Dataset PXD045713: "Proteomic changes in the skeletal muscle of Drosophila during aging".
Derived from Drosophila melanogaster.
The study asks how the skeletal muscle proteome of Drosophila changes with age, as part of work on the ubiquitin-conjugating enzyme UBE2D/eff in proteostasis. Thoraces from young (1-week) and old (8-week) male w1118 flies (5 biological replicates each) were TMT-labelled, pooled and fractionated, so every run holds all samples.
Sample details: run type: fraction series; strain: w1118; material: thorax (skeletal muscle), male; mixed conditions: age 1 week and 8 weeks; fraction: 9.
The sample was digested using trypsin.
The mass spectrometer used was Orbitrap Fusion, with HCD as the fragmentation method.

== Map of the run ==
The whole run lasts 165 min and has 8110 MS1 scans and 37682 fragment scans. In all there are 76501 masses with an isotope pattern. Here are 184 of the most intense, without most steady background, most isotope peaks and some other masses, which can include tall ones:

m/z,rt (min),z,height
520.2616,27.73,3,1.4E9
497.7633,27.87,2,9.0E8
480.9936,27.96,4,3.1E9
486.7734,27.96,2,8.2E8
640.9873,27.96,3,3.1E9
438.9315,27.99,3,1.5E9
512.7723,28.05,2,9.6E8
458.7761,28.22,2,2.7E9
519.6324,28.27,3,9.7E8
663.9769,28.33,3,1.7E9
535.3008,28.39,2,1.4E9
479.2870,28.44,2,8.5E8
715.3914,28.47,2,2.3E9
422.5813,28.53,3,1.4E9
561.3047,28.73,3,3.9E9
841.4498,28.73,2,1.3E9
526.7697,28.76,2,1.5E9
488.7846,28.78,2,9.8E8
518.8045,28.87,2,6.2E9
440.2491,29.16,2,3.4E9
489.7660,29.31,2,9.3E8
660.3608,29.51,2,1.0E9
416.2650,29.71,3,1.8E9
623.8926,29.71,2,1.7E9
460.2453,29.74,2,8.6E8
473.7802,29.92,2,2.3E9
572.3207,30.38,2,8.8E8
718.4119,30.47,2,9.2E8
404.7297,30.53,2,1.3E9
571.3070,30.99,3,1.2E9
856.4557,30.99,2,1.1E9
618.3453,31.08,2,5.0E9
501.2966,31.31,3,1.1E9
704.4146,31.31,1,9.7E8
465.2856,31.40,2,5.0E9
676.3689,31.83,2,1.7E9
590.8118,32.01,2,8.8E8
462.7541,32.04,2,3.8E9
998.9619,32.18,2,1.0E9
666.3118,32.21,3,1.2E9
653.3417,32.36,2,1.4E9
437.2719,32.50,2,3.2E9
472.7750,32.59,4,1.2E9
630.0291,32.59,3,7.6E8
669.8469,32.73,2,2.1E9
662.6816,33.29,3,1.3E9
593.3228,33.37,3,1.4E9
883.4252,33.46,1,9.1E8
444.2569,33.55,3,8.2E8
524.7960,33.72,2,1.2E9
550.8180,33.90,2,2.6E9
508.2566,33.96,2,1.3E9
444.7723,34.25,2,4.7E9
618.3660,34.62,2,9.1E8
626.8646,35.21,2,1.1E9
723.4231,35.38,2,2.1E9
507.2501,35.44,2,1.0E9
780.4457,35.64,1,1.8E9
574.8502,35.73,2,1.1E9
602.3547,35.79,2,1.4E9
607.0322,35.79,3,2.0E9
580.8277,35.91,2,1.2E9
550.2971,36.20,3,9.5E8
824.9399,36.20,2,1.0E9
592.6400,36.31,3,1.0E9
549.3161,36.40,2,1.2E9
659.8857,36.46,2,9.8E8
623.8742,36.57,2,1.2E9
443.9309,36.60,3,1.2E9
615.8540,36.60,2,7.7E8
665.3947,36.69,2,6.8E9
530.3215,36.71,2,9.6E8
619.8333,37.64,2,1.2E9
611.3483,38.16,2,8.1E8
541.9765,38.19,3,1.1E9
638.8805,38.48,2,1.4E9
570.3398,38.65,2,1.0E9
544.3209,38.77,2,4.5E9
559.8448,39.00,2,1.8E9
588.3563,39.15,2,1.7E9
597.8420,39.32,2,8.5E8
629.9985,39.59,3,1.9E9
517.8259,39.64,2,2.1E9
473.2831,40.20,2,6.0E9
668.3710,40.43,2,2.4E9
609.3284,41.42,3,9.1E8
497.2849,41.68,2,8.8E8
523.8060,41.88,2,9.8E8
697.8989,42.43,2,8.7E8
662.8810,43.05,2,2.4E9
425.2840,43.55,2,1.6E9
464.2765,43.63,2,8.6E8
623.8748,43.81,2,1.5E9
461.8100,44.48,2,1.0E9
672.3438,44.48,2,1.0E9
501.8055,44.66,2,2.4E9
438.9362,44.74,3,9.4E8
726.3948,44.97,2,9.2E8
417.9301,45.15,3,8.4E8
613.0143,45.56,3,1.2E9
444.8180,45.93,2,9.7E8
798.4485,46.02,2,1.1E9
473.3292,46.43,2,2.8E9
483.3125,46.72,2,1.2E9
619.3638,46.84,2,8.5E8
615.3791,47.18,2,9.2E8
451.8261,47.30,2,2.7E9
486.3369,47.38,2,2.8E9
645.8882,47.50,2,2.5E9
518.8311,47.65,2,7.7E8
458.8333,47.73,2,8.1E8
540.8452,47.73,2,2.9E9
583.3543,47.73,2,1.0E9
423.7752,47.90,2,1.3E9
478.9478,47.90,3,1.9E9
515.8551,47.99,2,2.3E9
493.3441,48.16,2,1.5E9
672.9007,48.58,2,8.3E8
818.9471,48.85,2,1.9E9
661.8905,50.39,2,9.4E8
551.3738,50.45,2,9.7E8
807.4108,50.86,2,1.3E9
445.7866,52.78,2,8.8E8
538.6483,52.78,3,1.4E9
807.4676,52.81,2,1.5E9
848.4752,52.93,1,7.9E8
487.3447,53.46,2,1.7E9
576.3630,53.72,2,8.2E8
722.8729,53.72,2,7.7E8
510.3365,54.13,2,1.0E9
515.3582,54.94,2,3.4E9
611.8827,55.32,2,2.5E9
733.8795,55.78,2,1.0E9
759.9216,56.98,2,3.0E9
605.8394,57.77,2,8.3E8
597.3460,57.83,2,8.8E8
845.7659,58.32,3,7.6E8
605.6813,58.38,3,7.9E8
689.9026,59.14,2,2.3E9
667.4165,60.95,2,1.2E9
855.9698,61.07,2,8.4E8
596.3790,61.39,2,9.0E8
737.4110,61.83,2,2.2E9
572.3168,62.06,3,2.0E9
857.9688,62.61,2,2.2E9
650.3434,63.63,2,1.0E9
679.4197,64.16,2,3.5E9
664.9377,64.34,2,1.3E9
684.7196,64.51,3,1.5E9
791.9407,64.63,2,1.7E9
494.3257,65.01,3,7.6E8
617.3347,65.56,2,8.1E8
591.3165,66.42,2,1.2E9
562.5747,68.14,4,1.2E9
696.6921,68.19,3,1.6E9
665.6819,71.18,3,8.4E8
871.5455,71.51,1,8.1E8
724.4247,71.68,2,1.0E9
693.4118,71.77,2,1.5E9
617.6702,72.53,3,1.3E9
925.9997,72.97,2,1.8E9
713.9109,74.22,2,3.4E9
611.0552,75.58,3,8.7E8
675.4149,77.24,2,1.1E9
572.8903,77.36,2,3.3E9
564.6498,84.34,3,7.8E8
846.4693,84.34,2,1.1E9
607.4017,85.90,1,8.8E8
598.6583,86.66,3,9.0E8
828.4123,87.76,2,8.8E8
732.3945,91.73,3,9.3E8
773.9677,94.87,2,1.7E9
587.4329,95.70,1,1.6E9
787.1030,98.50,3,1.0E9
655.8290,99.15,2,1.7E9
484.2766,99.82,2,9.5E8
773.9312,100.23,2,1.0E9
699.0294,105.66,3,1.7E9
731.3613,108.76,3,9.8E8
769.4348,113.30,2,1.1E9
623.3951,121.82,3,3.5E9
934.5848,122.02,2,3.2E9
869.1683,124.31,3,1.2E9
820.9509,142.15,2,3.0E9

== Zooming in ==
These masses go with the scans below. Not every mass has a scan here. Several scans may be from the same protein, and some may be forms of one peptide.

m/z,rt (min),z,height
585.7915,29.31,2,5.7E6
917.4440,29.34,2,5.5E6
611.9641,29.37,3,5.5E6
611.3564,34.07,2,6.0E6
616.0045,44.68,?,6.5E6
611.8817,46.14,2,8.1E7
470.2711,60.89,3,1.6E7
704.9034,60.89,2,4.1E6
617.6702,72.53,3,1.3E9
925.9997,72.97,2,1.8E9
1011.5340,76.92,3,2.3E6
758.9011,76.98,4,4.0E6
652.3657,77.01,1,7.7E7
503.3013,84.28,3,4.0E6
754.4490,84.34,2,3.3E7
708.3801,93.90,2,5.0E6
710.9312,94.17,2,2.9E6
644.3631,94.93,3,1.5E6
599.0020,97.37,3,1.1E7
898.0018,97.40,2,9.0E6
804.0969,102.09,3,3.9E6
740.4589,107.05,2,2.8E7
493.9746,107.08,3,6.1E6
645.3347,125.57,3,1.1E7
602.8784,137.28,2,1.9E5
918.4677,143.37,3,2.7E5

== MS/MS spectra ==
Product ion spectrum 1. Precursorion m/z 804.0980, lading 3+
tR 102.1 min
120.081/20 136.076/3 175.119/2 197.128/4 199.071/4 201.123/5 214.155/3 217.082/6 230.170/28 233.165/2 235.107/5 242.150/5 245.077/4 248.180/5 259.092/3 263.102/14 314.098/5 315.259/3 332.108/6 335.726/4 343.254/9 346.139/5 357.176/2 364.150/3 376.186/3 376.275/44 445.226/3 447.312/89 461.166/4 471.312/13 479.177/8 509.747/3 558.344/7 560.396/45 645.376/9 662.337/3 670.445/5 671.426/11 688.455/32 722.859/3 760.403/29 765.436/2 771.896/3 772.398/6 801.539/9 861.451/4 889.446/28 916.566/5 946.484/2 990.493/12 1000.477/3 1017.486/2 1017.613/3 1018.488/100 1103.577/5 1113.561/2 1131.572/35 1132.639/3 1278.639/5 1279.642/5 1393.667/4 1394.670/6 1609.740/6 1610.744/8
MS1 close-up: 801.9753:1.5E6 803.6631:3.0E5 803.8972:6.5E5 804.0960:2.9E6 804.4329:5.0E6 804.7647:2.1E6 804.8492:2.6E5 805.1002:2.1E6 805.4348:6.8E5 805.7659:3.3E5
Best hit: [TMT6plex]-LQSSDEEIFDTDIQIAK[TMT6plex]
Est. probability: 99%
Peak assignments:
* 120.081 = immonium F
* 199.071 = internal-DT-H2O
* 214.155 = internal-IQ-CO
* 217.082 = internal-DT
* 230.170 = cleaved tag
* 235.107 = internal-FD-CO
* 242.150 = internal-IQ
* 245.077 = internal-DE
* 259.092 = internal-EE
* 263.102 = internal-FD
* 314.098 = internal-SDE-H2O
* 315.259 = a_1
* 332.108 = internal-SDE
* 343.254 = b_1
* 346.139 = internal-FDT-H2O
* 357.176 = internal-DIQ
* 364.150 = internal-FDT
* 376.186 = internal-IFD
* 376.275 = y_1
* 447.312 = y_2
* 471.312 = b_2
* 479.177 = internal-FDTD
* 558.344 = b_3
* 560.396 = y_3
* 645.376 = b_4
* 670.445 = y_4-H2O
* 671.426 = y_4-NH3
* 688.455 = y_4
* 760.403 = b_5
* 801.539 = y_5
* 861.451 = a_6
* 889.446 = b_6
* 916.566 = y_6
* 990.493 = a_7
* 1000.477 = b_7-H2O
* 1017.613 = y_7
* 1018.488 = b_7
* 1103.577 = a_8
* 1113.561 = b_8-H2O
* 1131.572 = b_8
* 1132.639 = y_8
* 1278.639 = b_9
* 1279.642 = b_9 isotope
* 1393.667 = b_10
* 1394.670 = b_10 isotope
* 1609.740 = b_12
* 1610.744 = b_12 isotope

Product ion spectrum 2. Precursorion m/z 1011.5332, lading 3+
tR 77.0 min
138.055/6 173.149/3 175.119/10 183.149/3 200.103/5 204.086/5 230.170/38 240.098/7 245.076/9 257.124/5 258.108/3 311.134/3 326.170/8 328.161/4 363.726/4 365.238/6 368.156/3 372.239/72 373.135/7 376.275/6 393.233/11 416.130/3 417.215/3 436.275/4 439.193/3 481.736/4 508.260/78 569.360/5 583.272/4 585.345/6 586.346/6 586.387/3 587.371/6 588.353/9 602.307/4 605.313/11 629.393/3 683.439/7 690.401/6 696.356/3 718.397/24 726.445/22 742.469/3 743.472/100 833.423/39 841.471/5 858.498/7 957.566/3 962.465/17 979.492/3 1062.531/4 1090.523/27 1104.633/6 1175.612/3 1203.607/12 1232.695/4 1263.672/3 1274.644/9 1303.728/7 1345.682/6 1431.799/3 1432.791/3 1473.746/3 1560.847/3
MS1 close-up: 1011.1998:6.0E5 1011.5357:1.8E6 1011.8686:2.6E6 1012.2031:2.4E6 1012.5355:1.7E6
Best hit: [TMT6plex]-YDPIDEQLAAQQQAQFVDPNK[TMT6plex]R
Est. probability: 99%
Peak assignments:
* 175.119 = y_1
* 200.103 = internal-AQ
* 230.170 = cleaved tag
* 240.098 = internal-EQ-H2O
* 245.076 = internal-DE
* 257.124 = internal-QQ
* 258.108 = internal-EQ
* 326.170 = internal-DPI
* 328.161 = internal-AQQ
* 363.726 = y_4-NH3²⁺
* 365.238 = a_1
* 372.239 = y_4²⁺
* 373.135 = internal-DEQ
* 393.233 = b_1
* 508.260 = b_2
* 569.360 = internal-PNK[TMT6plex]
* 583.272 = internal-PIDEQ
* 605.313 = b_3
* 629.393 = y_3-NH3
* 690.401 = a_4
* 696.356 = internal-PIDEQL
* 718.397 = b_4
* 726.445 = y_4-NH3
* 743.472 = y_4
* 833.423 = b_5
* 841.471 = y_5-NH3
* 858.498 = y_5
* 957.566 = y_6
* 962.465 = b_6
* 1062.531 = a_7
* 1090.523 = b_7
* 1104.633 = y_7
* 1175.612 = a_8
* 1203.607 = b_8
* 1232.695 = y_8
* 1274.644 = b_9
* 1303.728 = y_9
* 1345.682 = b_10
* 1431.799 = y_10
* 1432.791 = y_10 isotope
* 1473.746 = b_11

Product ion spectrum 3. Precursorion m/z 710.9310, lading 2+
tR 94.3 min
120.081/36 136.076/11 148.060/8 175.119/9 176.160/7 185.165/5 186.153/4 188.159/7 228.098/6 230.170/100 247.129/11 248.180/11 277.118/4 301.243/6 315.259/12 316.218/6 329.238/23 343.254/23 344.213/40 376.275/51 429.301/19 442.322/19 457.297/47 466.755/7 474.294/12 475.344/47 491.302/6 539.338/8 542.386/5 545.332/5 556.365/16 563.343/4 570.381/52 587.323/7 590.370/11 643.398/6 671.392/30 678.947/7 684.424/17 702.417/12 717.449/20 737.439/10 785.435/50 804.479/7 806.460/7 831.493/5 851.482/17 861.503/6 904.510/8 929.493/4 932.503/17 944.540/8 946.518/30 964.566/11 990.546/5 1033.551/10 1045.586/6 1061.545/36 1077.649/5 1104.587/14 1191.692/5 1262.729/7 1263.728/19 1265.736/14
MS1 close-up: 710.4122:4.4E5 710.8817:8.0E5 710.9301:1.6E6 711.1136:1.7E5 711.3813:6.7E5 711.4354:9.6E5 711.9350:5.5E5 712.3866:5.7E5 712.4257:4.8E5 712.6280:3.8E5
Best hit: [TMT6plex]-NLLNFDVK[TMT6plex]
Est. probability: 98%
Peak assignments:
* 120.081 = immonium F
* 230.170 = cleaved tag
* 316.218 = a_1
* 344.213 = b_1
* 376.275 = y_1
* 429.301 = a_2
* 457.297 = b_2
* 475.344 = y_2
* 542.386 = a_3
* 570.381 = b_3
* 590.370 = y_3
* 684.424 = b_4
* 702.417 = prec-NH3²⁺
* 737.439 = y_4
* 831.493 = b_5
* 851.482 = y_5
* 929.493 = b_6-NH3
* 946.518 = b_6
* 964.566 = y_6
* 1045.586 = b_7
* 1077.649 = y_7

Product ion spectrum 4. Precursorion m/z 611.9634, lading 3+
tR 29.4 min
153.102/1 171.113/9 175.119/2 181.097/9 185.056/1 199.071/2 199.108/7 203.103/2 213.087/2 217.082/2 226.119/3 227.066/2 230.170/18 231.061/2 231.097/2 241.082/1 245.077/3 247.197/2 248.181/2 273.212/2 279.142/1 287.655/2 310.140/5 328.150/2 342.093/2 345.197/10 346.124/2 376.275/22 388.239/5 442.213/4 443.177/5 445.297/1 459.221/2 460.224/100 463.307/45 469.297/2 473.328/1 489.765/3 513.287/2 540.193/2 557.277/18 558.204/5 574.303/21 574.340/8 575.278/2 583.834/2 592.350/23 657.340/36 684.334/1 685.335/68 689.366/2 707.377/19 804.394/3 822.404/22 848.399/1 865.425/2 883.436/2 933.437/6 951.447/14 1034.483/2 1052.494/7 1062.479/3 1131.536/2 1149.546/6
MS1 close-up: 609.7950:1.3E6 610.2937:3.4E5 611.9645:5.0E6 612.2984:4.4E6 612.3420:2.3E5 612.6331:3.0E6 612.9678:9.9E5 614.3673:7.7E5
Best hit: [TMT6plex]-DDPQPTEDDESK[TMT6plex]
Est. probability: 99%
Peak assignments:
* 171.113 = internal-PT-CO
* 181.097 = internal-PT-H2O
* 199.071 = internal-ES-H2O
* 199.108 = internal-PT
* 203.103 = internal-TE-CO
* 213.087 = internal-DP
* 217.082 = internal-ES
* 226.119 = internal-PQ
* 227.066 = internal-ED-H2O
* 230.170 = cleaved tag
* 231.061 = internal-DD
* 231.097 = internal-TE
* 245.077 = internal-ED
* 310.140 = internal-PTE-H2O
* 328.150 = internal-PTE
* 345.197 = b_1
* 346.124 = internal-TED
* 376.275 = y_1
* 442.213 = b_2-H2O
* 443.177 = internal-PTED
* 445.297 = y_2-H2O
* 460.224 = b_2
* 463.307 = y_2
* 557.277 = b_3
* 558.204 = internal-PTEDD
* 574.340 = y_3-H2O
* 575.278 = y_8²⁺
* 592.350 = y_3
* 657.340 = a_4
* 685.335 = b_4
* 689.366 = y_4-H2O
* 707.377 = y_4
* 804.394 = y_5-H2O
* 822.404 = y_5
* 865.425 = b_6-H2O
* 883.436 = b_6
* 933.437 = y_6-H2O
* 951.447 = y_6
* 1034.483 = y_7-H2O
* 1052.494 = y_7
* 1131.536 = y_8-H2O
* 1149.546 = y_8

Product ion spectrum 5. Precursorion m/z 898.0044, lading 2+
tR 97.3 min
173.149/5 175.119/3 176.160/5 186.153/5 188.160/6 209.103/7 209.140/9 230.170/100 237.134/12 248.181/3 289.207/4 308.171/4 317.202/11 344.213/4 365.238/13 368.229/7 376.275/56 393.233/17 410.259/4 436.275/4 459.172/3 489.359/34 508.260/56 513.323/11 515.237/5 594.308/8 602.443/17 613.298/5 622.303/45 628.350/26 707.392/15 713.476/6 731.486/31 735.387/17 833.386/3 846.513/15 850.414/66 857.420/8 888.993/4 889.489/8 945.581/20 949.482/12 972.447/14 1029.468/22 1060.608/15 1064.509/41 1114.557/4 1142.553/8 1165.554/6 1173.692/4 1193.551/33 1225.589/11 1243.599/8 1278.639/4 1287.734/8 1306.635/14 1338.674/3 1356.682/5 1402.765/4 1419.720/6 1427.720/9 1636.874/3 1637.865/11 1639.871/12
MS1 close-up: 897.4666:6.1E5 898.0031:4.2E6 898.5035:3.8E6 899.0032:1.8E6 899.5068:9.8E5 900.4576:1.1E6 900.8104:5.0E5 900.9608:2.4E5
Best hit: [TMT6plex]-YDNIDVDEILK[TMT6plex]
Est. probability: 90%
Peak assignments:
* 230.170 = cleaved tag
* 365.238 = a_1
* 376.275 = y_1
* 393.233 = b_1
* 459.172 = internal-DVDE
* 489.359 = y_2
* 508.260 = b_2
* 594.308 = a_3
* 602.443 = y_3
* 622.303 = b_3
* 707.392 = a_4
* 713.476 = y_4-H2O
* 731.486 = y_4
* 735.387 = b_4
* 833.386 = b_5-NH3
* 846.513 = y_5
* 850.414 = b_5
* 888.993 = prec-H2O²⁺
* 889.489 = prec-NH3²⁺
* 945.581 = y_6
* 949.482 = b_6
* 1060.608 = y_7
* 1064.509 = b_7
* 1165.554 = a_8
* 1173.692 = y_8
* 1193.551 = b_8
* 1278.639 = a_9
* 1287.734 = y_9
* 1306.635 = b_9
* 1402.765 = y_10
* 1419.720 = b_10

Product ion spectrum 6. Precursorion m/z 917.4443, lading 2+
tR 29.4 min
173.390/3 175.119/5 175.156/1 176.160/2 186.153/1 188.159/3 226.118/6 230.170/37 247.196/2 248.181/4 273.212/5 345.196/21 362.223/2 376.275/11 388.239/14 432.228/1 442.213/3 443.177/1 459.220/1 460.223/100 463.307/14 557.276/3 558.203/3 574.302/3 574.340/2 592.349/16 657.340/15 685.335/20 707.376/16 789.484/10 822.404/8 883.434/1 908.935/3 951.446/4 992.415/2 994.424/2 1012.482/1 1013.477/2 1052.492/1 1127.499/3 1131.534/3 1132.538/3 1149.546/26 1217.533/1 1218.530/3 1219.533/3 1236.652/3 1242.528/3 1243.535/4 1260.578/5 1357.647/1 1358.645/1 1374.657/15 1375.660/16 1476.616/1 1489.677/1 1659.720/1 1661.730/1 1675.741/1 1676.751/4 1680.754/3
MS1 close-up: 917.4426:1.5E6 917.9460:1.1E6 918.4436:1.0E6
The same neutral mass as scan 4, in a different charge state and at about the same time. Recurring here: scan 4's y_1, y_2, y_3, y_4, y_5, y_6, y_7 and y_8.
Best hit: [TMT6plex]-DDPQPTEDDESK[TMT6plex]
Est. probability: 99%
Peak assignments:
* 226.118 = internal-PQ
* 230.170 = cleaved tag
* 345.196 = b_1
* 376.275 = y_1
* 432.228 = a_2
* 442.213 = b_2-H2O
* 443.177 = internal-PTED
* 460.223 = b_2
* 463.307 = y_2
* 557.276 = b_3
* 558.203 = internal-PTEDD
* 574.340 = y_3-H2O
* 592.349 = y_3
* 657.340 = a_4
* 685.335 = b_4
* 707.376 = y_4
* 822.404 = y_5
* 883.434 = b_6
* 908.935 = prec-NH3²⁺
* 951.446 = y_6
* 1012.482 = b_7
* 1052.492 = y_7
* 1127.499 = b_8
* 1131.534 = y_8-H2O
* 1132.538 = y_8-H2O isotope
* 1149.546 = y_8
* 1242.528 = b_9
* 1243.535 = b_9 isotope
* 1260.578 = y_9-NH3
* 1374.657 = y_10
* 1375.660 = y_10 isotope
* 1489.677 = y_11

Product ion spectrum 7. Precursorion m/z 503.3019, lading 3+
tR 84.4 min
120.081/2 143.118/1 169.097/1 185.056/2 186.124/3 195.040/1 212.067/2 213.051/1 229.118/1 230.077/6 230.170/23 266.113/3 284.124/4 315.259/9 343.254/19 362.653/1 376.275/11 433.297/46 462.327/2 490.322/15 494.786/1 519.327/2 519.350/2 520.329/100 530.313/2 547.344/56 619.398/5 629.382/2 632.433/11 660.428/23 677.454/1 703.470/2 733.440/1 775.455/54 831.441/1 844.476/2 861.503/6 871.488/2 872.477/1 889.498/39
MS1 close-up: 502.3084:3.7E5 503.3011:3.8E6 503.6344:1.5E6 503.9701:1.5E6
Best hit: [TMT6plex]-IFGIDNVSGK[TMT6plex]
Est. probability: 99%
Peak assignments:
* 120.081 = immonium F
* 229.118 = internal-ID
* 230.077 = internal-DN
* 230.170 = cleaved tag
* 315.259 = a_1
* 343.254 = b_1
* 376.275 = y_1
* 433.297 = y_2
* 462.327 = a_2
* 490.322 = b_2
* 519.350 = a_3
* 520.329 = y_3
* 547.344 = b_3
* 619.398 = y_4
* 632.433 = a_4
* 660.428 = b_4
* 733.440 = y_5
* 775.455 = b_5
* 831.441 = y_6-NH3
* 861.503 = a_6
* 871.488 = b_6-H2O
* 872.477 = b_6-NH3
* 889.498 = b_6

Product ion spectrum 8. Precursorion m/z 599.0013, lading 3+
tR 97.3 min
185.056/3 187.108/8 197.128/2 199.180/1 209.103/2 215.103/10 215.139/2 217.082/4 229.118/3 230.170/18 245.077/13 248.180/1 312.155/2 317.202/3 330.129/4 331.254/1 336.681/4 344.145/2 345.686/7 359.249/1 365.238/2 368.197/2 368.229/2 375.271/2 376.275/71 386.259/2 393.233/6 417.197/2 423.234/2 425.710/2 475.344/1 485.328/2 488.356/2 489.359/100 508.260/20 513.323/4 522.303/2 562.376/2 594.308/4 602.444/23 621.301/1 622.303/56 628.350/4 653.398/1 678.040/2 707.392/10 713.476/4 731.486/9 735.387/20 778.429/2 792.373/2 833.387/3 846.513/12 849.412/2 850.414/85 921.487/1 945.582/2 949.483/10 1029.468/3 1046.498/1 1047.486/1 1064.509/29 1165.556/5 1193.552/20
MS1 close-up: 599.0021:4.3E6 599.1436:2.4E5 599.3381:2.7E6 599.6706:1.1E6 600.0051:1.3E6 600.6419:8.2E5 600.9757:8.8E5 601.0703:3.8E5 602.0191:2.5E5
The same neutral mass as scan 5, at another charge and at about the same time. The peaks in common include scan 5's b_7, b_8, y_1, y_2, y_3, y_4, y_5 and y_6.
Best hit: [TMT6plex]-YDNIDVDEILK[TMT6plex]
Est. probability: 99%
Peak assignments:
* 187.108 = internal-DV-CO
* 215.103 = internal-DV
* 217.082 = internal-DE-CO
* 229.118 = internal-ID
* 230.170 = cleaved tag
* 245.077 = internal-DE
* 330.129 = internal-DVD
* 344.145 = internal-VDE
* 359.249 = y_1-NH3
* 365.238 = a_1
* 376.275 = y_1
* 393.233 = b_1
* 489.359 = y_2
* 508.260 = b_2
* 594.308 = a_3
* 602.444 = y_3
* 622.303 = b_3
* 707.392 = a_4
* 713.476 = y_4-H2O
* 731.486 = y_4
* 735.387 = b_4
* 833.387 = b_5-NH3
* 846.513 = y_5
* 850.414 = b_5
* 921.487 = a_6
* 945.582 = y_6
* 949.483 = b_6
* 1046.498 = b_7-H2O
* 1047.486 = b_7-NH3
* 1064.509 = b_7
* 1165.556 = a_8
* 1193.552 = b_8

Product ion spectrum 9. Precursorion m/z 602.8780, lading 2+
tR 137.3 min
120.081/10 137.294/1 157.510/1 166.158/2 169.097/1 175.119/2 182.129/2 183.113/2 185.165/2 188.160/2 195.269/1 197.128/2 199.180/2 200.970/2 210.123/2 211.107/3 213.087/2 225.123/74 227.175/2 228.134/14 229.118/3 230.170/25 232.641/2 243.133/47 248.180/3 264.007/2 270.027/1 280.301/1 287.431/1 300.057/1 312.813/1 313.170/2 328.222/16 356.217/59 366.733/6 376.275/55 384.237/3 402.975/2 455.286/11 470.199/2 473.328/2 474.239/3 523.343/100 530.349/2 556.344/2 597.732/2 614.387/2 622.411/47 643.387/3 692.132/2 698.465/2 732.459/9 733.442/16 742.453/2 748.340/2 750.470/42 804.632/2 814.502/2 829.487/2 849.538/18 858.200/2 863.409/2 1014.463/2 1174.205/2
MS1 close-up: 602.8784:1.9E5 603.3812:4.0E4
Best hit: [Acetyl]-SLLVQVFK[TMT6plex]
Est. probability: 99%
Peak assignments:
* 120.081 = immonium F
* 199.180 = internal-LL-CO
* 225.123 = b_2-H2O
* 227.175 = internal-LL
* 228.134 = internal-VQ
* 230.170 = cleaved tag
* 243.133 = b_2
* 328.222 = a_3
* 356.217 = b_3
* 376.275 = y_1
* 455.286 = b_4
* 523.343 = y_2
* 622.411 = y_3
* 732.459 = y_4-H2O
* 733.442 = y_4-NH3
* 750.470 = y_4
* 829.487 = b_7
* 849.538 = y_5

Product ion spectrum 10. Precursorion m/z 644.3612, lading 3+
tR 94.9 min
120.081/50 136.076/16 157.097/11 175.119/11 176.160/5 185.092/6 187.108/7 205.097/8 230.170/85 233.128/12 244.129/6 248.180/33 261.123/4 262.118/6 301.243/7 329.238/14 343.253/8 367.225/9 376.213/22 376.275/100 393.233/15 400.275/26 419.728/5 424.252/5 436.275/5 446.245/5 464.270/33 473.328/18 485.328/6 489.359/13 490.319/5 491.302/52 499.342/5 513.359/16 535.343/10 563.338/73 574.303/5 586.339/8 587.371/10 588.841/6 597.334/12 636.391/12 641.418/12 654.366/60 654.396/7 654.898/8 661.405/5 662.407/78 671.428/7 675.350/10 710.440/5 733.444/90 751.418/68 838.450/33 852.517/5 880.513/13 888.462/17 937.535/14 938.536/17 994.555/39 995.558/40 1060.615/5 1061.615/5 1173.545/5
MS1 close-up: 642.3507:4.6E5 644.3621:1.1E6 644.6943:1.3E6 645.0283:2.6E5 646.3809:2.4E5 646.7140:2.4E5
Best hit: [TMT6plex]-YAVVAFGGVSPYDK[TMT6plex]
Est. probability: 99%
Peak assignments:
* 120.081 = immonium F
* 136.076 = immonium Y
* 157.097 = internal-GV
* 185.092 = internal-SP
* 187.108 = internal-VS
* 205.097 = internal-FG
* 230.170 = cleaved tag
* 233.128 = internal-PY-CO
* 244.129 = internal-GVS
* 261.123 = internal-PY
* 262.118 = internal-FGG
* 376.213 = y_4²⁺
* 376.275 = y_1
* 393.233 = b_1
* 419.728 = y_5²⁺
* 436.275 = a_2
* 464.270 = b_2
* 491.302 = y_2
* 535.343 = a_3
* 563.338 = b_3
* 654.366 = y_3
* 662.407 = b_4
* 733.444 = b_5
* 751.418 = y_4
* 838.450 = y_5
* 852.517 = a_6
* 880.513 = b_6
* 937.535 = b_7
* 994.555 = b_8
* 995.558 = b_8 isotope

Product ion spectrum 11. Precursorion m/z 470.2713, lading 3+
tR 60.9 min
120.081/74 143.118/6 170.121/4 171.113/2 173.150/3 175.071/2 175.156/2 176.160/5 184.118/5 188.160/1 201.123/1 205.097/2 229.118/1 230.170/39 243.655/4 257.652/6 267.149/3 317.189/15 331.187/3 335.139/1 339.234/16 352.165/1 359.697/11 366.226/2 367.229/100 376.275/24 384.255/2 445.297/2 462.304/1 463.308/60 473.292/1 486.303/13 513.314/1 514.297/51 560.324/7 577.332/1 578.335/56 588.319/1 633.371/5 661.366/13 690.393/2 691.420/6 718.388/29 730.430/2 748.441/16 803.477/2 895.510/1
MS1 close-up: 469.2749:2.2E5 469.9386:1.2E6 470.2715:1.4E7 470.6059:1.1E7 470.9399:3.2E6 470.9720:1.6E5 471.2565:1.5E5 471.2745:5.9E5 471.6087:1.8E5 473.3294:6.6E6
Best hit: [TMT6plex]-HFFGLDSK[TMT6plex]
Est. probability: 99%
Peak assignments:
* 120.081 = immonium F
* 143.118 = internal-GL-CO
* 171.113 = internal-GL
* 184.118 = b_1²⁺
* 201.123 = internal-LD-CO
* 205.097 = internal-FG
* 229.118 = internal-LD
* 230.170 = cleaved tag
* 257.652 = b_2²⁺
* 331.187 = b_3²⁺
* 339.234 = a_1
* 352.165 = internal-FFG
* 359.697 = b_4²⁺
* 367.229 = b_1
* 376.275 = y_1
* 445.297 = y_2-H2O
* 463.308 = y_2
* 486.303 = a_2
* 514.297 = b_2
* 560.324 = y_3-H2O
* 578.335 = y_3
* 633.371 = a_3
* 661.366 = b_3
* 690.393 = a_4
* 691.420 = y_4
* 718.388 = b_4
* 730.430 = y_5-H2O
* 748.441 = y_5
* 895.510 = y_6

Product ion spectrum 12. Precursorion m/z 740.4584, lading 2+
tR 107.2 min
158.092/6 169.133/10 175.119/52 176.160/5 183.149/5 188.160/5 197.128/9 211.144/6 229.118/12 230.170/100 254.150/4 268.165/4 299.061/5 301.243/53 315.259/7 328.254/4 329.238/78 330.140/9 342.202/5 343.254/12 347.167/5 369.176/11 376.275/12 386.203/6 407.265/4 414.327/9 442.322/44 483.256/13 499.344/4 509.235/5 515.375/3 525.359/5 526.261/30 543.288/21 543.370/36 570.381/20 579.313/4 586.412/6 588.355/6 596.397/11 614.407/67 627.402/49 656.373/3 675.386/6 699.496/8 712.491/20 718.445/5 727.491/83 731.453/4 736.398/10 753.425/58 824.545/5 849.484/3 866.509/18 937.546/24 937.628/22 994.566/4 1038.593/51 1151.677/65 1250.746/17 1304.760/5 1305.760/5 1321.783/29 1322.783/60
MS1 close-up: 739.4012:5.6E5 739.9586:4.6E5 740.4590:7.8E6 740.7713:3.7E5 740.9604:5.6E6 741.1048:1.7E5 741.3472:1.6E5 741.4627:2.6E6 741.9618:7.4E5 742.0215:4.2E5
Best hit: [TMT6plex]-VITALPLPVGDR
Est. probability: 99%
Peak assignments:
* 158.092 = y_1-NH3
* 169.133 = internal-PV-CO
* 175.119 = y_1
* 183.149 = internal-LP-CO
* 197.128 = internal-PV
* 211.144 = internal-LP
* 230.170 = cleaved tag
* 254.150 = internal-PVG
* 301.243 = a_1
* 329.238 = b_1
* 330.140 = y_3-NH3
* 347.167 = y_3
* 369.176 = internal-PVGD
* 407.265 = internal-PLPV
* 414.327 = a_2
* 442.322 = b_2
* 515.375 = a_3
* 525.359 = b_3-H2O
* 526.261 = y_5-NH3
* 543.288 = y_5
* 543.370 = b_3
* 579.313 = internal-PLPVGD
* 586.412 = a_4
* 596.397 = b_4-H2O
* 614.407 = b_4
* 656.373 = y_6
* 699.496 = a_5
* 727.491 = b_5
* 731.453 = prec-H2O²⁺
* 736.398 = y_7-NH3
* 753.425 = y_7
* 824.545 = b_6
* 849.484 = y_8-NH3
* 866.509 = y_8
* 937.546 = y_9
* 937.628 = b_7
* 1038.593 = y_10
* 1151.677 = y_11

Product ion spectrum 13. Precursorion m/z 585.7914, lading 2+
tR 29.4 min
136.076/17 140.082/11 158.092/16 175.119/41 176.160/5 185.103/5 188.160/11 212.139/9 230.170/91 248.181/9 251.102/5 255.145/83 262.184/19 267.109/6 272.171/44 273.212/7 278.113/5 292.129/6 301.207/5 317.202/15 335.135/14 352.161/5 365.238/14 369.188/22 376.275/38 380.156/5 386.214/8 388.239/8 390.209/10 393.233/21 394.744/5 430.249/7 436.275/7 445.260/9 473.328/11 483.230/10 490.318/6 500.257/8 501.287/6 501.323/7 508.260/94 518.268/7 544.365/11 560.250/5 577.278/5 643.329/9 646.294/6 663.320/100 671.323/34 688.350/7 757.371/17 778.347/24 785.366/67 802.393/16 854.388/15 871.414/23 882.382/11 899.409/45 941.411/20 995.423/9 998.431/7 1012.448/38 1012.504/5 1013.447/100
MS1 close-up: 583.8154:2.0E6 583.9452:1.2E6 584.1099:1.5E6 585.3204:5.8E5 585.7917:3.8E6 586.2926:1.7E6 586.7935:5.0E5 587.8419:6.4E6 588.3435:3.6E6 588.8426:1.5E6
Best hit: [TMT6plex]-YDYNNPR
Est. probability: 99%
Peak assignments:
* 136.076 = immonium Y
* 158.092 = y_1-NH3
* 175.119 = y_1
* 230.170 = cleaved tag
* 255.145 = y_2-NH3
* 272.171 = y_2
* 278.113 = internal-YN
* 365.238 = a_1
* 369.188 = y_3-NH3
* 386.214 = y_3
* 393.233 = b_1
* 483.230 = y_4-NH3
* 500.257 = y_4
* 508.260 = b_2
* 577.278 = prec-NH3²⁺
* 643.329 = a_3
* 646.294 = y_5-NH3
* 663.320 = y_5
* 671.323 = b_3
* 757.371 = a_4
* 778.347 = y_6
* 785.366 = b_4
* 871.414 = a_5
* 882.382 = b_5-NH3
* 899.409 = b_5

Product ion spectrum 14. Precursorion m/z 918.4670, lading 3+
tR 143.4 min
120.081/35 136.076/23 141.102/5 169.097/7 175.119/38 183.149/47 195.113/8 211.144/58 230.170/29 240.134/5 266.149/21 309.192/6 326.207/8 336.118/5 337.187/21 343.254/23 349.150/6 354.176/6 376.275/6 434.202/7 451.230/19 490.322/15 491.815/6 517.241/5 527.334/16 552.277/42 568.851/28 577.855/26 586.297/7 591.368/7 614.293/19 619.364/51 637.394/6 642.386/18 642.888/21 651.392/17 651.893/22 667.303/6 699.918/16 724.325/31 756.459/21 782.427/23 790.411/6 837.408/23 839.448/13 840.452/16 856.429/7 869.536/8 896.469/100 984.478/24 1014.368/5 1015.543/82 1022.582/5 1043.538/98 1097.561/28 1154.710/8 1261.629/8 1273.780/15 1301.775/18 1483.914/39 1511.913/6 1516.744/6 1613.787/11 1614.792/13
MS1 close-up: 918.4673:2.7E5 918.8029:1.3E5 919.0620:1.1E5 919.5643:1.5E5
Best hit: [TMT6plex]-LFEYGGFPPAANYLFLGDYVDR
Est. probability: 99%
Peak assignments:
* 120.081 = immonium F
* 136.076 = immonium Y
* 141.102 = internal-PA-CO
* 169.097 = internal-PA
* 175.119 = y_1
* 195.113 = y_3²⁺
* 230.170 = cleaved tag
* 240.134 = internal-PAA
* 266.149 = internal-PPA
* 336.118 = internal-GDY
* 337.187 = internal-PPAA
* 343.254 = b_1
* 349.150 = internal-ANY
* 354.176 = internal-PAAN
* 451.230 = internal-PPAAN
* 490.322 = b_2
* 517.241 = internal-PAANY
* 552.277 = y_4
* 591.368 = a_3
* 614.293 = internal-PPAANY
* 619.364 = b_3
* 667.303 = y_5
* 724.325 = y_6
* 782.427 = b_4
* 837.408 = y_7
* 839.448 = b_5
* 896.469 = b_6
* 984.478 = y_8
* 1015.543 = a_7
* 1043.538 = b_7
* 1097.561 = y_9
* 1516.744 = y_13
* 1613.787 = y_14
* 1614.792 = y_14 isotope

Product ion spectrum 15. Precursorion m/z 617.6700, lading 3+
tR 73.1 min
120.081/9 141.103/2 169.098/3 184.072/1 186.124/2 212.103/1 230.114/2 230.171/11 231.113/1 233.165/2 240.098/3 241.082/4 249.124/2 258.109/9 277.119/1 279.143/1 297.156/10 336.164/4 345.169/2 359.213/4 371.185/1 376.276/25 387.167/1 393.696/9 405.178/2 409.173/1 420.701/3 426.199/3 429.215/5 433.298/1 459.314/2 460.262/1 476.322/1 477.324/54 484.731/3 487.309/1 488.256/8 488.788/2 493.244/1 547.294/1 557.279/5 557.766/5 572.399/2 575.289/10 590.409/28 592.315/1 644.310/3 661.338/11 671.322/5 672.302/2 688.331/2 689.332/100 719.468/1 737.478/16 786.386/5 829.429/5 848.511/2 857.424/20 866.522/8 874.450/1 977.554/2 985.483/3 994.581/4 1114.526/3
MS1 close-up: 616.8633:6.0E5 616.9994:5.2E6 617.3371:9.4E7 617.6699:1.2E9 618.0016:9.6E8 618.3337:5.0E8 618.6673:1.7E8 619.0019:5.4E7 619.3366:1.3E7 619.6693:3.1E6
Best hit: [TMT6plex]-EESNPAQEFLTK[TMT6plex]
Est. probability: 99%
Peak assignments:
* 120.081 = immonium F
* 141.103 = internal-PA-CO
* 169.098 = internal-PA
* 212.103 = internal-NP
* 230.114 = internal-QE-CO
* 230.171 = cleaved tag
* 240.098 = internal-QE-H2O
* 249.124 = internal-EF-CO
* 258.109 = internal-QE
* 277.119 = internal-EF
* 297.156 = internal-PAQ
* 359.213 = b_1
* 376.276 = y_1
* 387.167 = internal-QEF-H2O
* 405.178 = internal-QEF
* 426.199 = internal-PAQE
* 459.314 = y_2-H2O
* 460.262 = a_2
* 477.324 = y_2
* 488.256 = b_2
* 488.788 = y_6-H2O²⁺
* 547.294 = a_3
* 557.279 = b_3-H2O
* 572.399 = y_3-H2O
* 575.289 = b_3
* 590.409 = y_3
* 661.338 = a_4
* 671.322 = b_4-H2O
* 672.302 = b_4-NH3
* 689.332 = b_4
* 719.468 = y_4-H2O
* 737.478 = y_4
* 786.386 = b_5
* 829.429 = a_6
* 848.511 = y_5-H2O
* 857.424 = b_6
* 866.522 = y_5
* 977.554 = y_6-NH3
* 985.483 = b_7
* 994.581 = y_6
* 1114.526 = b_8

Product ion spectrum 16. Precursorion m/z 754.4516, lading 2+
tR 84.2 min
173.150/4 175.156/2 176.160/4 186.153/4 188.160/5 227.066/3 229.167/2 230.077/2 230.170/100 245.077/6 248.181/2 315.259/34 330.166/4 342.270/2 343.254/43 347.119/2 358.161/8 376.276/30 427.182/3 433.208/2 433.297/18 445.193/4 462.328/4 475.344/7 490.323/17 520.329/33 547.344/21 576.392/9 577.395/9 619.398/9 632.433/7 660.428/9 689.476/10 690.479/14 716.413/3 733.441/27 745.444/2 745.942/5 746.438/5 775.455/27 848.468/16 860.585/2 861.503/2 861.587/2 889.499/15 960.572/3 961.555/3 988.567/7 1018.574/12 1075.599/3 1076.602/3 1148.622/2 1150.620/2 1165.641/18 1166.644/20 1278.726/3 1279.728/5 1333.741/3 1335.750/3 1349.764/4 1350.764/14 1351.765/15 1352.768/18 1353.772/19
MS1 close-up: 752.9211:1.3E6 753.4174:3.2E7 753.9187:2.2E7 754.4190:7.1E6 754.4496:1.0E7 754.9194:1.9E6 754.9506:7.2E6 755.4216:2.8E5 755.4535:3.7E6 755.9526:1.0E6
The same neutral mass as scan 7, at another charge and at about the same time. Shared peaks include that scan's b_4, b_5, b_6, y_1, y_2, y_3, y_4 and y_5.
Best hit: [TMT6plex]-IFGIDNVSGK[TMT6plex]
Est. probability: 99%
Peak assignments:
* 230.077 = internal-DN
* 230.170 = cleaved tag
* 315.259 = a_1
* 343.254 = b_1
* 376.276 = y_1
* 433.208 = internal-FGID
* 433.297 = y_2
* 462.328 = a_2
* 490.323 = b_2
* 520.329 = y_3
* 547.344 = b_3
* 619.398 = y_4
* 632.433 = a_4
* 660.428 = b_4
* 716.413 = y_5-NH3
* 733.441 = y_5
* 745.444 = prec-H2O²⁺
* 745.942 = prec-NH3²⁺
* 746.438 = prec-NH3²⁺ isotope
* 775.455 = b_5
* 848.468 = y_6
* 861.503 = a_6
* 889.499 = b_6
* 960.572 = a_7
* 961.555 = y_7
* 988.567 = b_7
* 1018.574 = y_8
* 1075.599 = b_8
* 1076.602 = b_8 isotope
* 1148.622 = y_9-NH3
* 1165.641 = y_9
* 1166.644 = y_9 isotope

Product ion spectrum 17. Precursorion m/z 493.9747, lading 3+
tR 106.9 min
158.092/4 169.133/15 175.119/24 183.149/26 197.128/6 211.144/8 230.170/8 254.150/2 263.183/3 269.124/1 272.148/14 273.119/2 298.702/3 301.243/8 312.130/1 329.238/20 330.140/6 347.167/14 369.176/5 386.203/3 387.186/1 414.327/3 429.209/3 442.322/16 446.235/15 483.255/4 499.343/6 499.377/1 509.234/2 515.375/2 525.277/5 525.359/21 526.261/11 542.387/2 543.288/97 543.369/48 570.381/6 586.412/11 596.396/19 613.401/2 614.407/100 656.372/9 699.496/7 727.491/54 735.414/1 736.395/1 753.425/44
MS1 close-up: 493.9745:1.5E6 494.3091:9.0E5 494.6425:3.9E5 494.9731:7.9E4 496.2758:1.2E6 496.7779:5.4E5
The same neutral mass as scan 12, in a different charge state and at about the same time. Shared peaks include that scan's b_3, b_4, b_5, y_1, y_3, y_5, y_6 and y_7.
Best hit: [TMT6plex]-VITALPLPVGDR
Est. probability: 99%
Peak assignments:
* 158.092 = y_1-NH3
* 169.133 = internal-PV-CO
* 175.119 = y_1
* 183.149 = internal-LP-CO
* 197.128 = internal-PV
* 211.144 = internal-LP
* 230.170 = cleaved tag
* 254.150 = internal-PVG
* 272.148 = y_5²⁺
* 273.119 = y_2-NH3
* 301.243 = a_1
* 329.238 = b_1
* 330.140 = y_3-NH3
* 347.167 = y_3
* 369.176 = internal-PVGD
* 414.327 = a_2
* 429.209 = y_4-NH3
* 442.322 = b_2
* 446.235 = y_4
* 515.375 = a_3
* 525.277 = y_5-H2O
* 525.359 = b_3-H2O
* 526.261 = y_5-NH3
* 543.288 = y_5
* 543.369 = b_3
* 586.412 = a_4
* 596.396 = b_4-H2O
* 614.407 = b_4
* 656.372 = y_6
* 699.496 = a_5
* 727.491 = b_5
* 735.414 = y_7-H2O
* 736.395 = y_7-NH3
* 753.425 = y_7

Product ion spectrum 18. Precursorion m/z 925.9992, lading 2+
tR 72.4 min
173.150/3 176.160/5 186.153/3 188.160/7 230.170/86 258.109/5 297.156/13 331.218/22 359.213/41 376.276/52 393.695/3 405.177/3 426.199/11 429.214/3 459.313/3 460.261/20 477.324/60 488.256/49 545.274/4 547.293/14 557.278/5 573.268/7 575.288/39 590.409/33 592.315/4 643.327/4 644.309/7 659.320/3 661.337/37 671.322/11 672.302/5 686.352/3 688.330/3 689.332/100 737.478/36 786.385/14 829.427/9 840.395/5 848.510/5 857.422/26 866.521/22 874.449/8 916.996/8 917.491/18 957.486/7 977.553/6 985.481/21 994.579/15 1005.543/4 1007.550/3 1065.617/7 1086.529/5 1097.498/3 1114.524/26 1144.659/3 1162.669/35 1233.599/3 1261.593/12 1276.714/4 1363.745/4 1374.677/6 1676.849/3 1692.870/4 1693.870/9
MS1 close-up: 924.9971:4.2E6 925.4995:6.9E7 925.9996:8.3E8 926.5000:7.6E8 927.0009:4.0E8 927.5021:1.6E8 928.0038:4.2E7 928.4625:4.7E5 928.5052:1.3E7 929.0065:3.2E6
The same neutral mass as scan 15, at another charge. Recurring here: that scan's b_7, b_8, y_1, y_2, y_3, y_4, y_5 and y_6.
Best hit: [TMT6plex]-EESNPAQEFLTK[TMT6plex]
Est. probability: 99%
Peak assignments:
* 230.170 = cleaved tag
* 258.109 = internal-QE
* 297.156 = internal-PAQ
* 331.218 = a_1
* 359.213 = b_1
* 376.276 = y_1
* 405.177 = internal-QEF
* 426.199 = internal-PAQE
* 459.313 = y_2-H2O
* 460.261 = a_2
* 477.324 = y_2
* 488.256 = b_2
* 547.293 = a_3
* 557.278 = b_3-H2O
* 573.268 = internal-PAQEF
* 575.288 = b_3
* 590.409 = y_3
* 661.337 = a_4
* 671.322 = b_4-H2O
* 672.302 = b_4-NH3
* 686.352 = internal-PAQEFL
* 689.332 = b_4
* 737.478 = y_4
* 786.385 = b_5
* 829.427 = a_6
* 840.395 = b_6-NH3
* 848.510 = y_5-H2O
* 857.422 = b_6
* 866.521 = y_5
* 916.996 = prec-H2O²⁺
* 917.491 = prec-NH3²⁺
* 957.486 = a_7
* 977.553 = y_6-NH3
* 985.481 = b_7
* 994.579 = y_6
* 1065.617 = y_7
* 1086.529 = a_8
* 1097.498 = b_8-NH3
* 1114.524 = b_8
* 1144.659 = y_8-H2O
* 1162.669 = y_8
* 1233.599 = a_9
* 1261.593 = b_9
* 1276.714 = y_9
* 1363.745 = y_10
* 1374.677 = b_10

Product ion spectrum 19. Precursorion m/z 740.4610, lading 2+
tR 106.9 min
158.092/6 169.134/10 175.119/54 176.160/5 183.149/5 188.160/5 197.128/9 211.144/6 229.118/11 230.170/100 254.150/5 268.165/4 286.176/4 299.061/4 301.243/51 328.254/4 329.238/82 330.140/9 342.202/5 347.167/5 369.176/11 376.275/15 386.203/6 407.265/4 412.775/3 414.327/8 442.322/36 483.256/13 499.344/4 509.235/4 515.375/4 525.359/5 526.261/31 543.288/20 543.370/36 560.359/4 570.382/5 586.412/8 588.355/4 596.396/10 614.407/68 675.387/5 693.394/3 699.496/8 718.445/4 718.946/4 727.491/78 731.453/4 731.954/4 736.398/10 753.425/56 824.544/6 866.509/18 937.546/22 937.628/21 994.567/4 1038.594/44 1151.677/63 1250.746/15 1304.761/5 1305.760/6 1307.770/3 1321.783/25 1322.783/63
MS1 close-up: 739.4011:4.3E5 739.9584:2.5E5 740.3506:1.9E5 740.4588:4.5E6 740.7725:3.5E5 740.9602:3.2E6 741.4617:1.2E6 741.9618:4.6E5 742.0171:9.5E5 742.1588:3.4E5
The same neutral mass as scan 17, in a different charge state and at about the same time. Shared peaks include that scan's b_2, b_3, b_4, b_5, y_1, y_3, y_5 and y_7.
Best hit: [TMT6plex]-VITALPLPVGDR
Est. probability: 99%
Peak assignments:
* 158.092 = y_1-NH3
* 169.134 = internal-PV-CO
* 175.119 = y_1
* 183.149 = internal-LP-CO
* 197.128 = internal-PV
* 211.144 = internal-LP
* 230.170 = cleaved tag
* 254.150 = internal-PVG
* 268.165 = internal-ITA-H2O
* 286.176 = internal-ITA
* 301.243 = a_1
* 329.238 = b_1
* 330.140 = y_3-NH3
* 347.167 = y_3
* 369.176 = internal-PVGD
* 407.265 = internal-PLPV
* 414.327 = a_2
* 442.322 = b_2
* 515.375 = a_3
* 525.359 = b_3-H2O
* 526.261 = y_5-NH3
* 543.288 = y_5
* 543.370 = b_3
* 586.412 = a_4
* 596.396 = b_4-H2O
* 614.407 = b_4
* 699.496 = a_5
* 727.491 = b_5
* 731.453 = prec-H2O²⁺
* 731.954 = prec-H2O²⁺ isotope
* 736.398 = y_7-NH3
* 753.425 = y_7
* 824.544 = b_6
* 866.509 = y_8
* 937.546 = y_9
* 937.628 = b_7
* 1038.594 = y_10
* 1151.677 = y_11

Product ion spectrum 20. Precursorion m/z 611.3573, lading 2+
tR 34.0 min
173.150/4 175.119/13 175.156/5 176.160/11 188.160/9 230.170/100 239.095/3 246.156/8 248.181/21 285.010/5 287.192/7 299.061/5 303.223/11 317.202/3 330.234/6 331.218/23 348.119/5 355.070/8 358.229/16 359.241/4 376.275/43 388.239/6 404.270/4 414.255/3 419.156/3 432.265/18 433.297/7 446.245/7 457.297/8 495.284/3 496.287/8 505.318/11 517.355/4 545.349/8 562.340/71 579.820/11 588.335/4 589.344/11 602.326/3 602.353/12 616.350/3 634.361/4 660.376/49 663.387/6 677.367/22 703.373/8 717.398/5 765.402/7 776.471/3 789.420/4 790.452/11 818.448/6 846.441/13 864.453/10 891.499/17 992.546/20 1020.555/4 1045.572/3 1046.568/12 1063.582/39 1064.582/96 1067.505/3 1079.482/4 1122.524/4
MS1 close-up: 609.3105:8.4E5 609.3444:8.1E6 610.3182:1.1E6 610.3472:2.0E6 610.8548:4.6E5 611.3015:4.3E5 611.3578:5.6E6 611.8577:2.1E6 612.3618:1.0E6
Best hit: [TMT6plex]-SELTEGK[TMT6plex]
Est. probability: 99%
Peak assignments:
* 230.170 = cleaved tag
* 317.202 = b_1
* 376.275 = y_1
* 433.297 = y_2
* 446.245 = b_2
* 562.340 = y_3
* 602.353 = prec-H2O²⁺
* 660.376 = b_4
* 663.387 = y_4
* 776.471 = y_5
* 789.420 = b_5
* 818.448 = a_6
* 846.441 = b_6

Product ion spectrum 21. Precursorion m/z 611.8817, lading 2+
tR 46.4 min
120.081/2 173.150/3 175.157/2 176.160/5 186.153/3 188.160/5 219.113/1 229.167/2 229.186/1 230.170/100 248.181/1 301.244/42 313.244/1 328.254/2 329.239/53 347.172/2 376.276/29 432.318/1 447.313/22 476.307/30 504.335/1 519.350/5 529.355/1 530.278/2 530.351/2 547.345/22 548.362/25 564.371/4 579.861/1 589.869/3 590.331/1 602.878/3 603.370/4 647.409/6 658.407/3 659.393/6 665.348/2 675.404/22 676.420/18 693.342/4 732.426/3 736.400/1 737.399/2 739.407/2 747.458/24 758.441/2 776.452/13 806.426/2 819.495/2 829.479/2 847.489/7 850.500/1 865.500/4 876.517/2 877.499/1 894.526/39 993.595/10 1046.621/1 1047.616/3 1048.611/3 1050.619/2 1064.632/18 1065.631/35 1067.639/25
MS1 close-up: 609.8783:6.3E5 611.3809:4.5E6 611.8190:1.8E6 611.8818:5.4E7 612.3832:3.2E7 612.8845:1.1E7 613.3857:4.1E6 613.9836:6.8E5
Best hit: [TMT6plex]-VFAQTAK[TMT6plex]
Est. probability: 99%
Peak assignments:
* 120.081 = immonium F
* 219.113 = internal-FA
* 230.170 = cleaved tag
* 301.244 = a_1
* 329.239 = b_1
* 347.172 = internal-FAQ
* 376.276 = y_1
* 447.313 = y_2
* 476.307 = b_2
* 519.350 = a_3
* 530.351 = y_3-H2O
* 547.345 = b_3
* 548.362 = y_3
* 602.878 = prec-H2O²⁺
* 603.370 = prec-NH3²⁺
* 647.409 = a_4
* 658.407 = y_4-H2O
* 659.393 = y_4-NH3
* 675.404 = b_4
* 676.420 = y_4
* 747.458 = y_5
* 758.441 = b_5-H2O
* 776.452 = b_5
* 819.495 = a_6
* 829.479 = b_6-H2O
* 847.489 = b_6
* 876.517 = y_6-H2O
* 877.499 = y_6-NH3
* 894.526 = y_6

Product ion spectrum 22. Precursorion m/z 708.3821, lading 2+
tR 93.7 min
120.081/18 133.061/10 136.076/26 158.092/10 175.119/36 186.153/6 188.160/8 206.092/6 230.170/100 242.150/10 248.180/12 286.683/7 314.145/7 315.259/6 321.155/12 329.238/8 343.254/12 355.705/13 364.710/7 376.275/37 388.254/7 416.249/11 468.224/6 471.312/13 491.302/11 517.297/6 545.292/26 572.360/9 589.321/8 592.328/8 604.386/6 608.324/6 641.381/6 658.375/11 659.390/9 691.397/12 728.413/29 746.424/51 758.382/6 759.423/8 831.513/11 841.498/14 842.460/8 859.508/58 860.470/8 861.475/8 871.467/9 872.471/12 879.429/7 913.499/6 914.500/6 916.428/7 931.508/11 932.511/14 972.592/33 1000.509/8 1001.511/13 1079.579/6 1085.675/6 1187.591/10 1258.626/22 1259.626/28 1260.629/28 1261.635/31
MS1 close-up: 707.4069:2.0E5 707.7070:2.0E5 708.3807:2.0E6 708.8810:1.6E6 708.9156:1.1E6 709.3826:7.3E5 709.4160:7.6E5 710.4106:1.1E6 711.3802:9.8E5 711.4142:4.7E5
Best hit: [TMT6plex]-WEITTAFYR
Est. probability: 99%
Peak assignments:
* 120.081 = immonium F
* 136.076 = immonium Y
* 158.092 = y_1-NH3
* 175.119 = y_1
* 230.170 = cleaved tag
* 321.155 = y_2-NH3
* 388.254 = a_1
* 416.249 = b_1
* 468.224 = y_3-NH3
* 517.297 = a_2
* 545.292 = b_2
* 658.375 = b_3
* 758.382 = y_6
* 759.423 = b_4
* 842.460 = b_5-H2O
* 860.470 = b_5
* 861.475 = b_5 isotope
* 871.467 = y_7
* 913.499 = b_6-H2O
* 914.500 = b_6-H2O isotope
* 931.508 = b_6
* 1000.509 = y_8

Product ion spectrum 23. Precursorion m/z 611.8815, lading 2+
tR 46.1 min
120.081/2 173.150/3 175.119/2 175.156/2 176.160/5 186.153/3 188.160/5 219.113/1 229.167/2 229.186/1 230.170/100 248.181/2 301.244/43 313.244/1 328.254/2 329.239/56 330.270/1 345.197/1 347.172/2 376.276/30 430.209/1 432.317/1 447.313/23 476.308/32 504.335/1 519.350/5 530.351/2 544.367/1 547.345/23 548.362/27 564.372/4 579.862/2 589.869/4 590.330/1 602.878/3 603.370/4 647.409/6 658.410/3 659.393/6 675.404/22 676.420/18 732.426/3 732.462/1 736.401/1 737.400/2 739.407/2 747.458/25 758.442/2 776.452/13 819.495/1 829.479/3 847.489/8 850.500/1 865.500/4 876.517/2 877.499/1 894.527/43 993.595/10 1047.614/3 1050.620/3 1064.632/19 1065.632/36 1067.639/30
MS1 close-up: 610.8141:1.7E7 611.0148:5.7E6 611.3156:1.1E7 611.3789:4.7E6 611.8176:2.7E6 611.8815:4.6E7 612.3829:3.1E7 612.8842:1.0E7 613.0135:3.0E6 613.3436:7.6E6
The same precursor as scan 21 and at about the same time. The peaks in common include that scan's b_5, b_6, y_1, y_2, y_3, y_4, y_5 and y_6.
Best hit: [TMT6plex]-VFAQTAK[TMT6plex]
Est. probability: 99%
Peak assignments:
* 120.081 = immonium F
* 219.113 = internal-FA
* 230.170 = cleaved tag
* 301.244 = a_1
* 329.239 = b_1
* 347.172 = internal-FAQ
* 376.276 = y_1
* 447.313 = y_2
* 476.308 = b_2
* 519.350 = a_3
* 530.351 = y_3-H2O
* 547.345 = b_3
* 548.362 = y_3
* 602.878 = prec-H2O²⁺
* 603.370 = prec-NH3²⁺
* 647.409 = a_4
* 658.410 = y_4-H2O
* 659.393 = y_4-NH3
* 675.404 = b_4
* 676.420 = y_4
* 747.458 = y_5
* 758.442 = b_5-H2O
* 776.452 = b_5
* 819.495 = a_6
* 829.479 = b_6-H2O
* 847.489 = b_6
* 876.517 = y_6-H2O
* 877.499 = y_6-NH3
* 894.527 = y_6

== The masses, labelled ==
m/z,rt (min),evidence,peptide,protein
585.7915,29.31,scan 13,[TMT6plex]-YDYNNPR,Apoltp
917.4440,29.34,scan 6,[TMT6plex]-DDPQPTEDDESK[TMT6plex],SkpA
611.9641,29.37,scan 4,[TMT6plex]-DDPQPTEDDESK[TMT6plex],SkpA
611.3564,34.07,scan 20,[TMT6plex]-SELTEGK[TMT6plex],EfTuM
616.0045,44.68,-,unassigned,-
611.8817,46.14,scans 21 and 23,[TMT6plex]-VFAQTAK[TMT6plex],jef
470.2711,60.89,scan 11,[TMT6plex]-HFFGLDSK[TMT6plex],Apoltp
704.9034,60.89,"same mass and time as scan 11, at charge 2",[TMT6plex]-HFFGLDSK[TMT6plex],Apoltp
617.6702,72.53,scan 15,[TMT6plex]-EESNPAQEFLTK[TMT6plex],Nplp2
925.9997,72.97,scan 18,[TMT6plex]-EESNPAQEFLTK[TMT6plex],Nplp2
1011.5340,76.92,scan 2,[TMT6plex]-YDPIDEQLAAQQQAQFVDPNK[TMT6plex]R,jef
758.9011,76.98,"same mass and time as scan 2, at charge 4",[TMT6plex]-YDPIDEQLAAQQQAQFVDPNK[TMT6plex]R,jef
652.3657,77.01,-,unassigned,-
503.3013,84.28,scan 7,[TMT6plex]-IFGIDNVSGK[TMT6plex],EMC1
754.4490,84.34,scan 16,[TMT6plex]-IFGIDNVSGK[TMT6plex],EMC1
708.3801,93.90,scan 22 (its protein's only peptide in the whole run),[TMT6plex]-WEITTAFYR,Nt5a (rests on one peptide)
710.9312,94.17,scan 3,[TMT6plex]-NLLNFDVK[TMT6plex],Apoltp
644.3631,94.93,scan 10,[TMT6plex]-YAVVAFGGVSPYDK[TMT6plex],Apoltp
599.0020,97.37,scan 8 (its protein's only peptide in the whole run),[TMT6plex]-YDNIDVDEILK[TMT6plex],EbpIII (rests on one peptide)
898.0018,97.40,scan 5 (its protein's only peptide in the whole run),[TMT6plex]-YDNIDVDEILK[TMT6plex],EbpIII (rests on one peptide)
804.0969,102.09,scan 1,[TMT6plex]-LQSSDEEIFDTDIQIAK[TMT6plex],SkpA
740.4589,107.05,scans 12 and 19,[TMT6plex]-VITALPLPVGDR,Apoltp
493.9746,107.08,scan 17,[TMT6plex]-VITALPLPVGDR,Apoltp
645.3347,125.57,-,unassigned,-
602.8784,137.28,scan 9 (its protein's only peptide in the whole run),[Acetyl]-SLLVQVFK[TMT6plex],POLDIP2 (rests on one peptide)
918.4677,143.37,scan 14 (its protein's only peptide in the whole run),[TMT6plex]-LFEYGGFPPAANYLFLGDYVDR,flw (rests on one peptide)

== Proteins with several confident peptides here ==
- Scans 1, 4 and 6: 2 peptides of GEO01111p1 (SkpA, O77430). These scans cover residues 6-22 and 66-77 of its 162 residues.
- Scans 2, 21 and 23: 2 peptides of RE22711p (jef, Q8SX39). These scans cover residues 410-431 and 485-491 of its 762 residues.
- Scans 3, 10, 11, 12, 13, 17 and 19: 5 peptides of Apolipoprotein lipid transfer particle (Apoltp, Q7KTG2). These scans cover residues 834-840, 1892-1899, 2603-2614, 4084-4097 and 4201-4208 of its 4333 residues.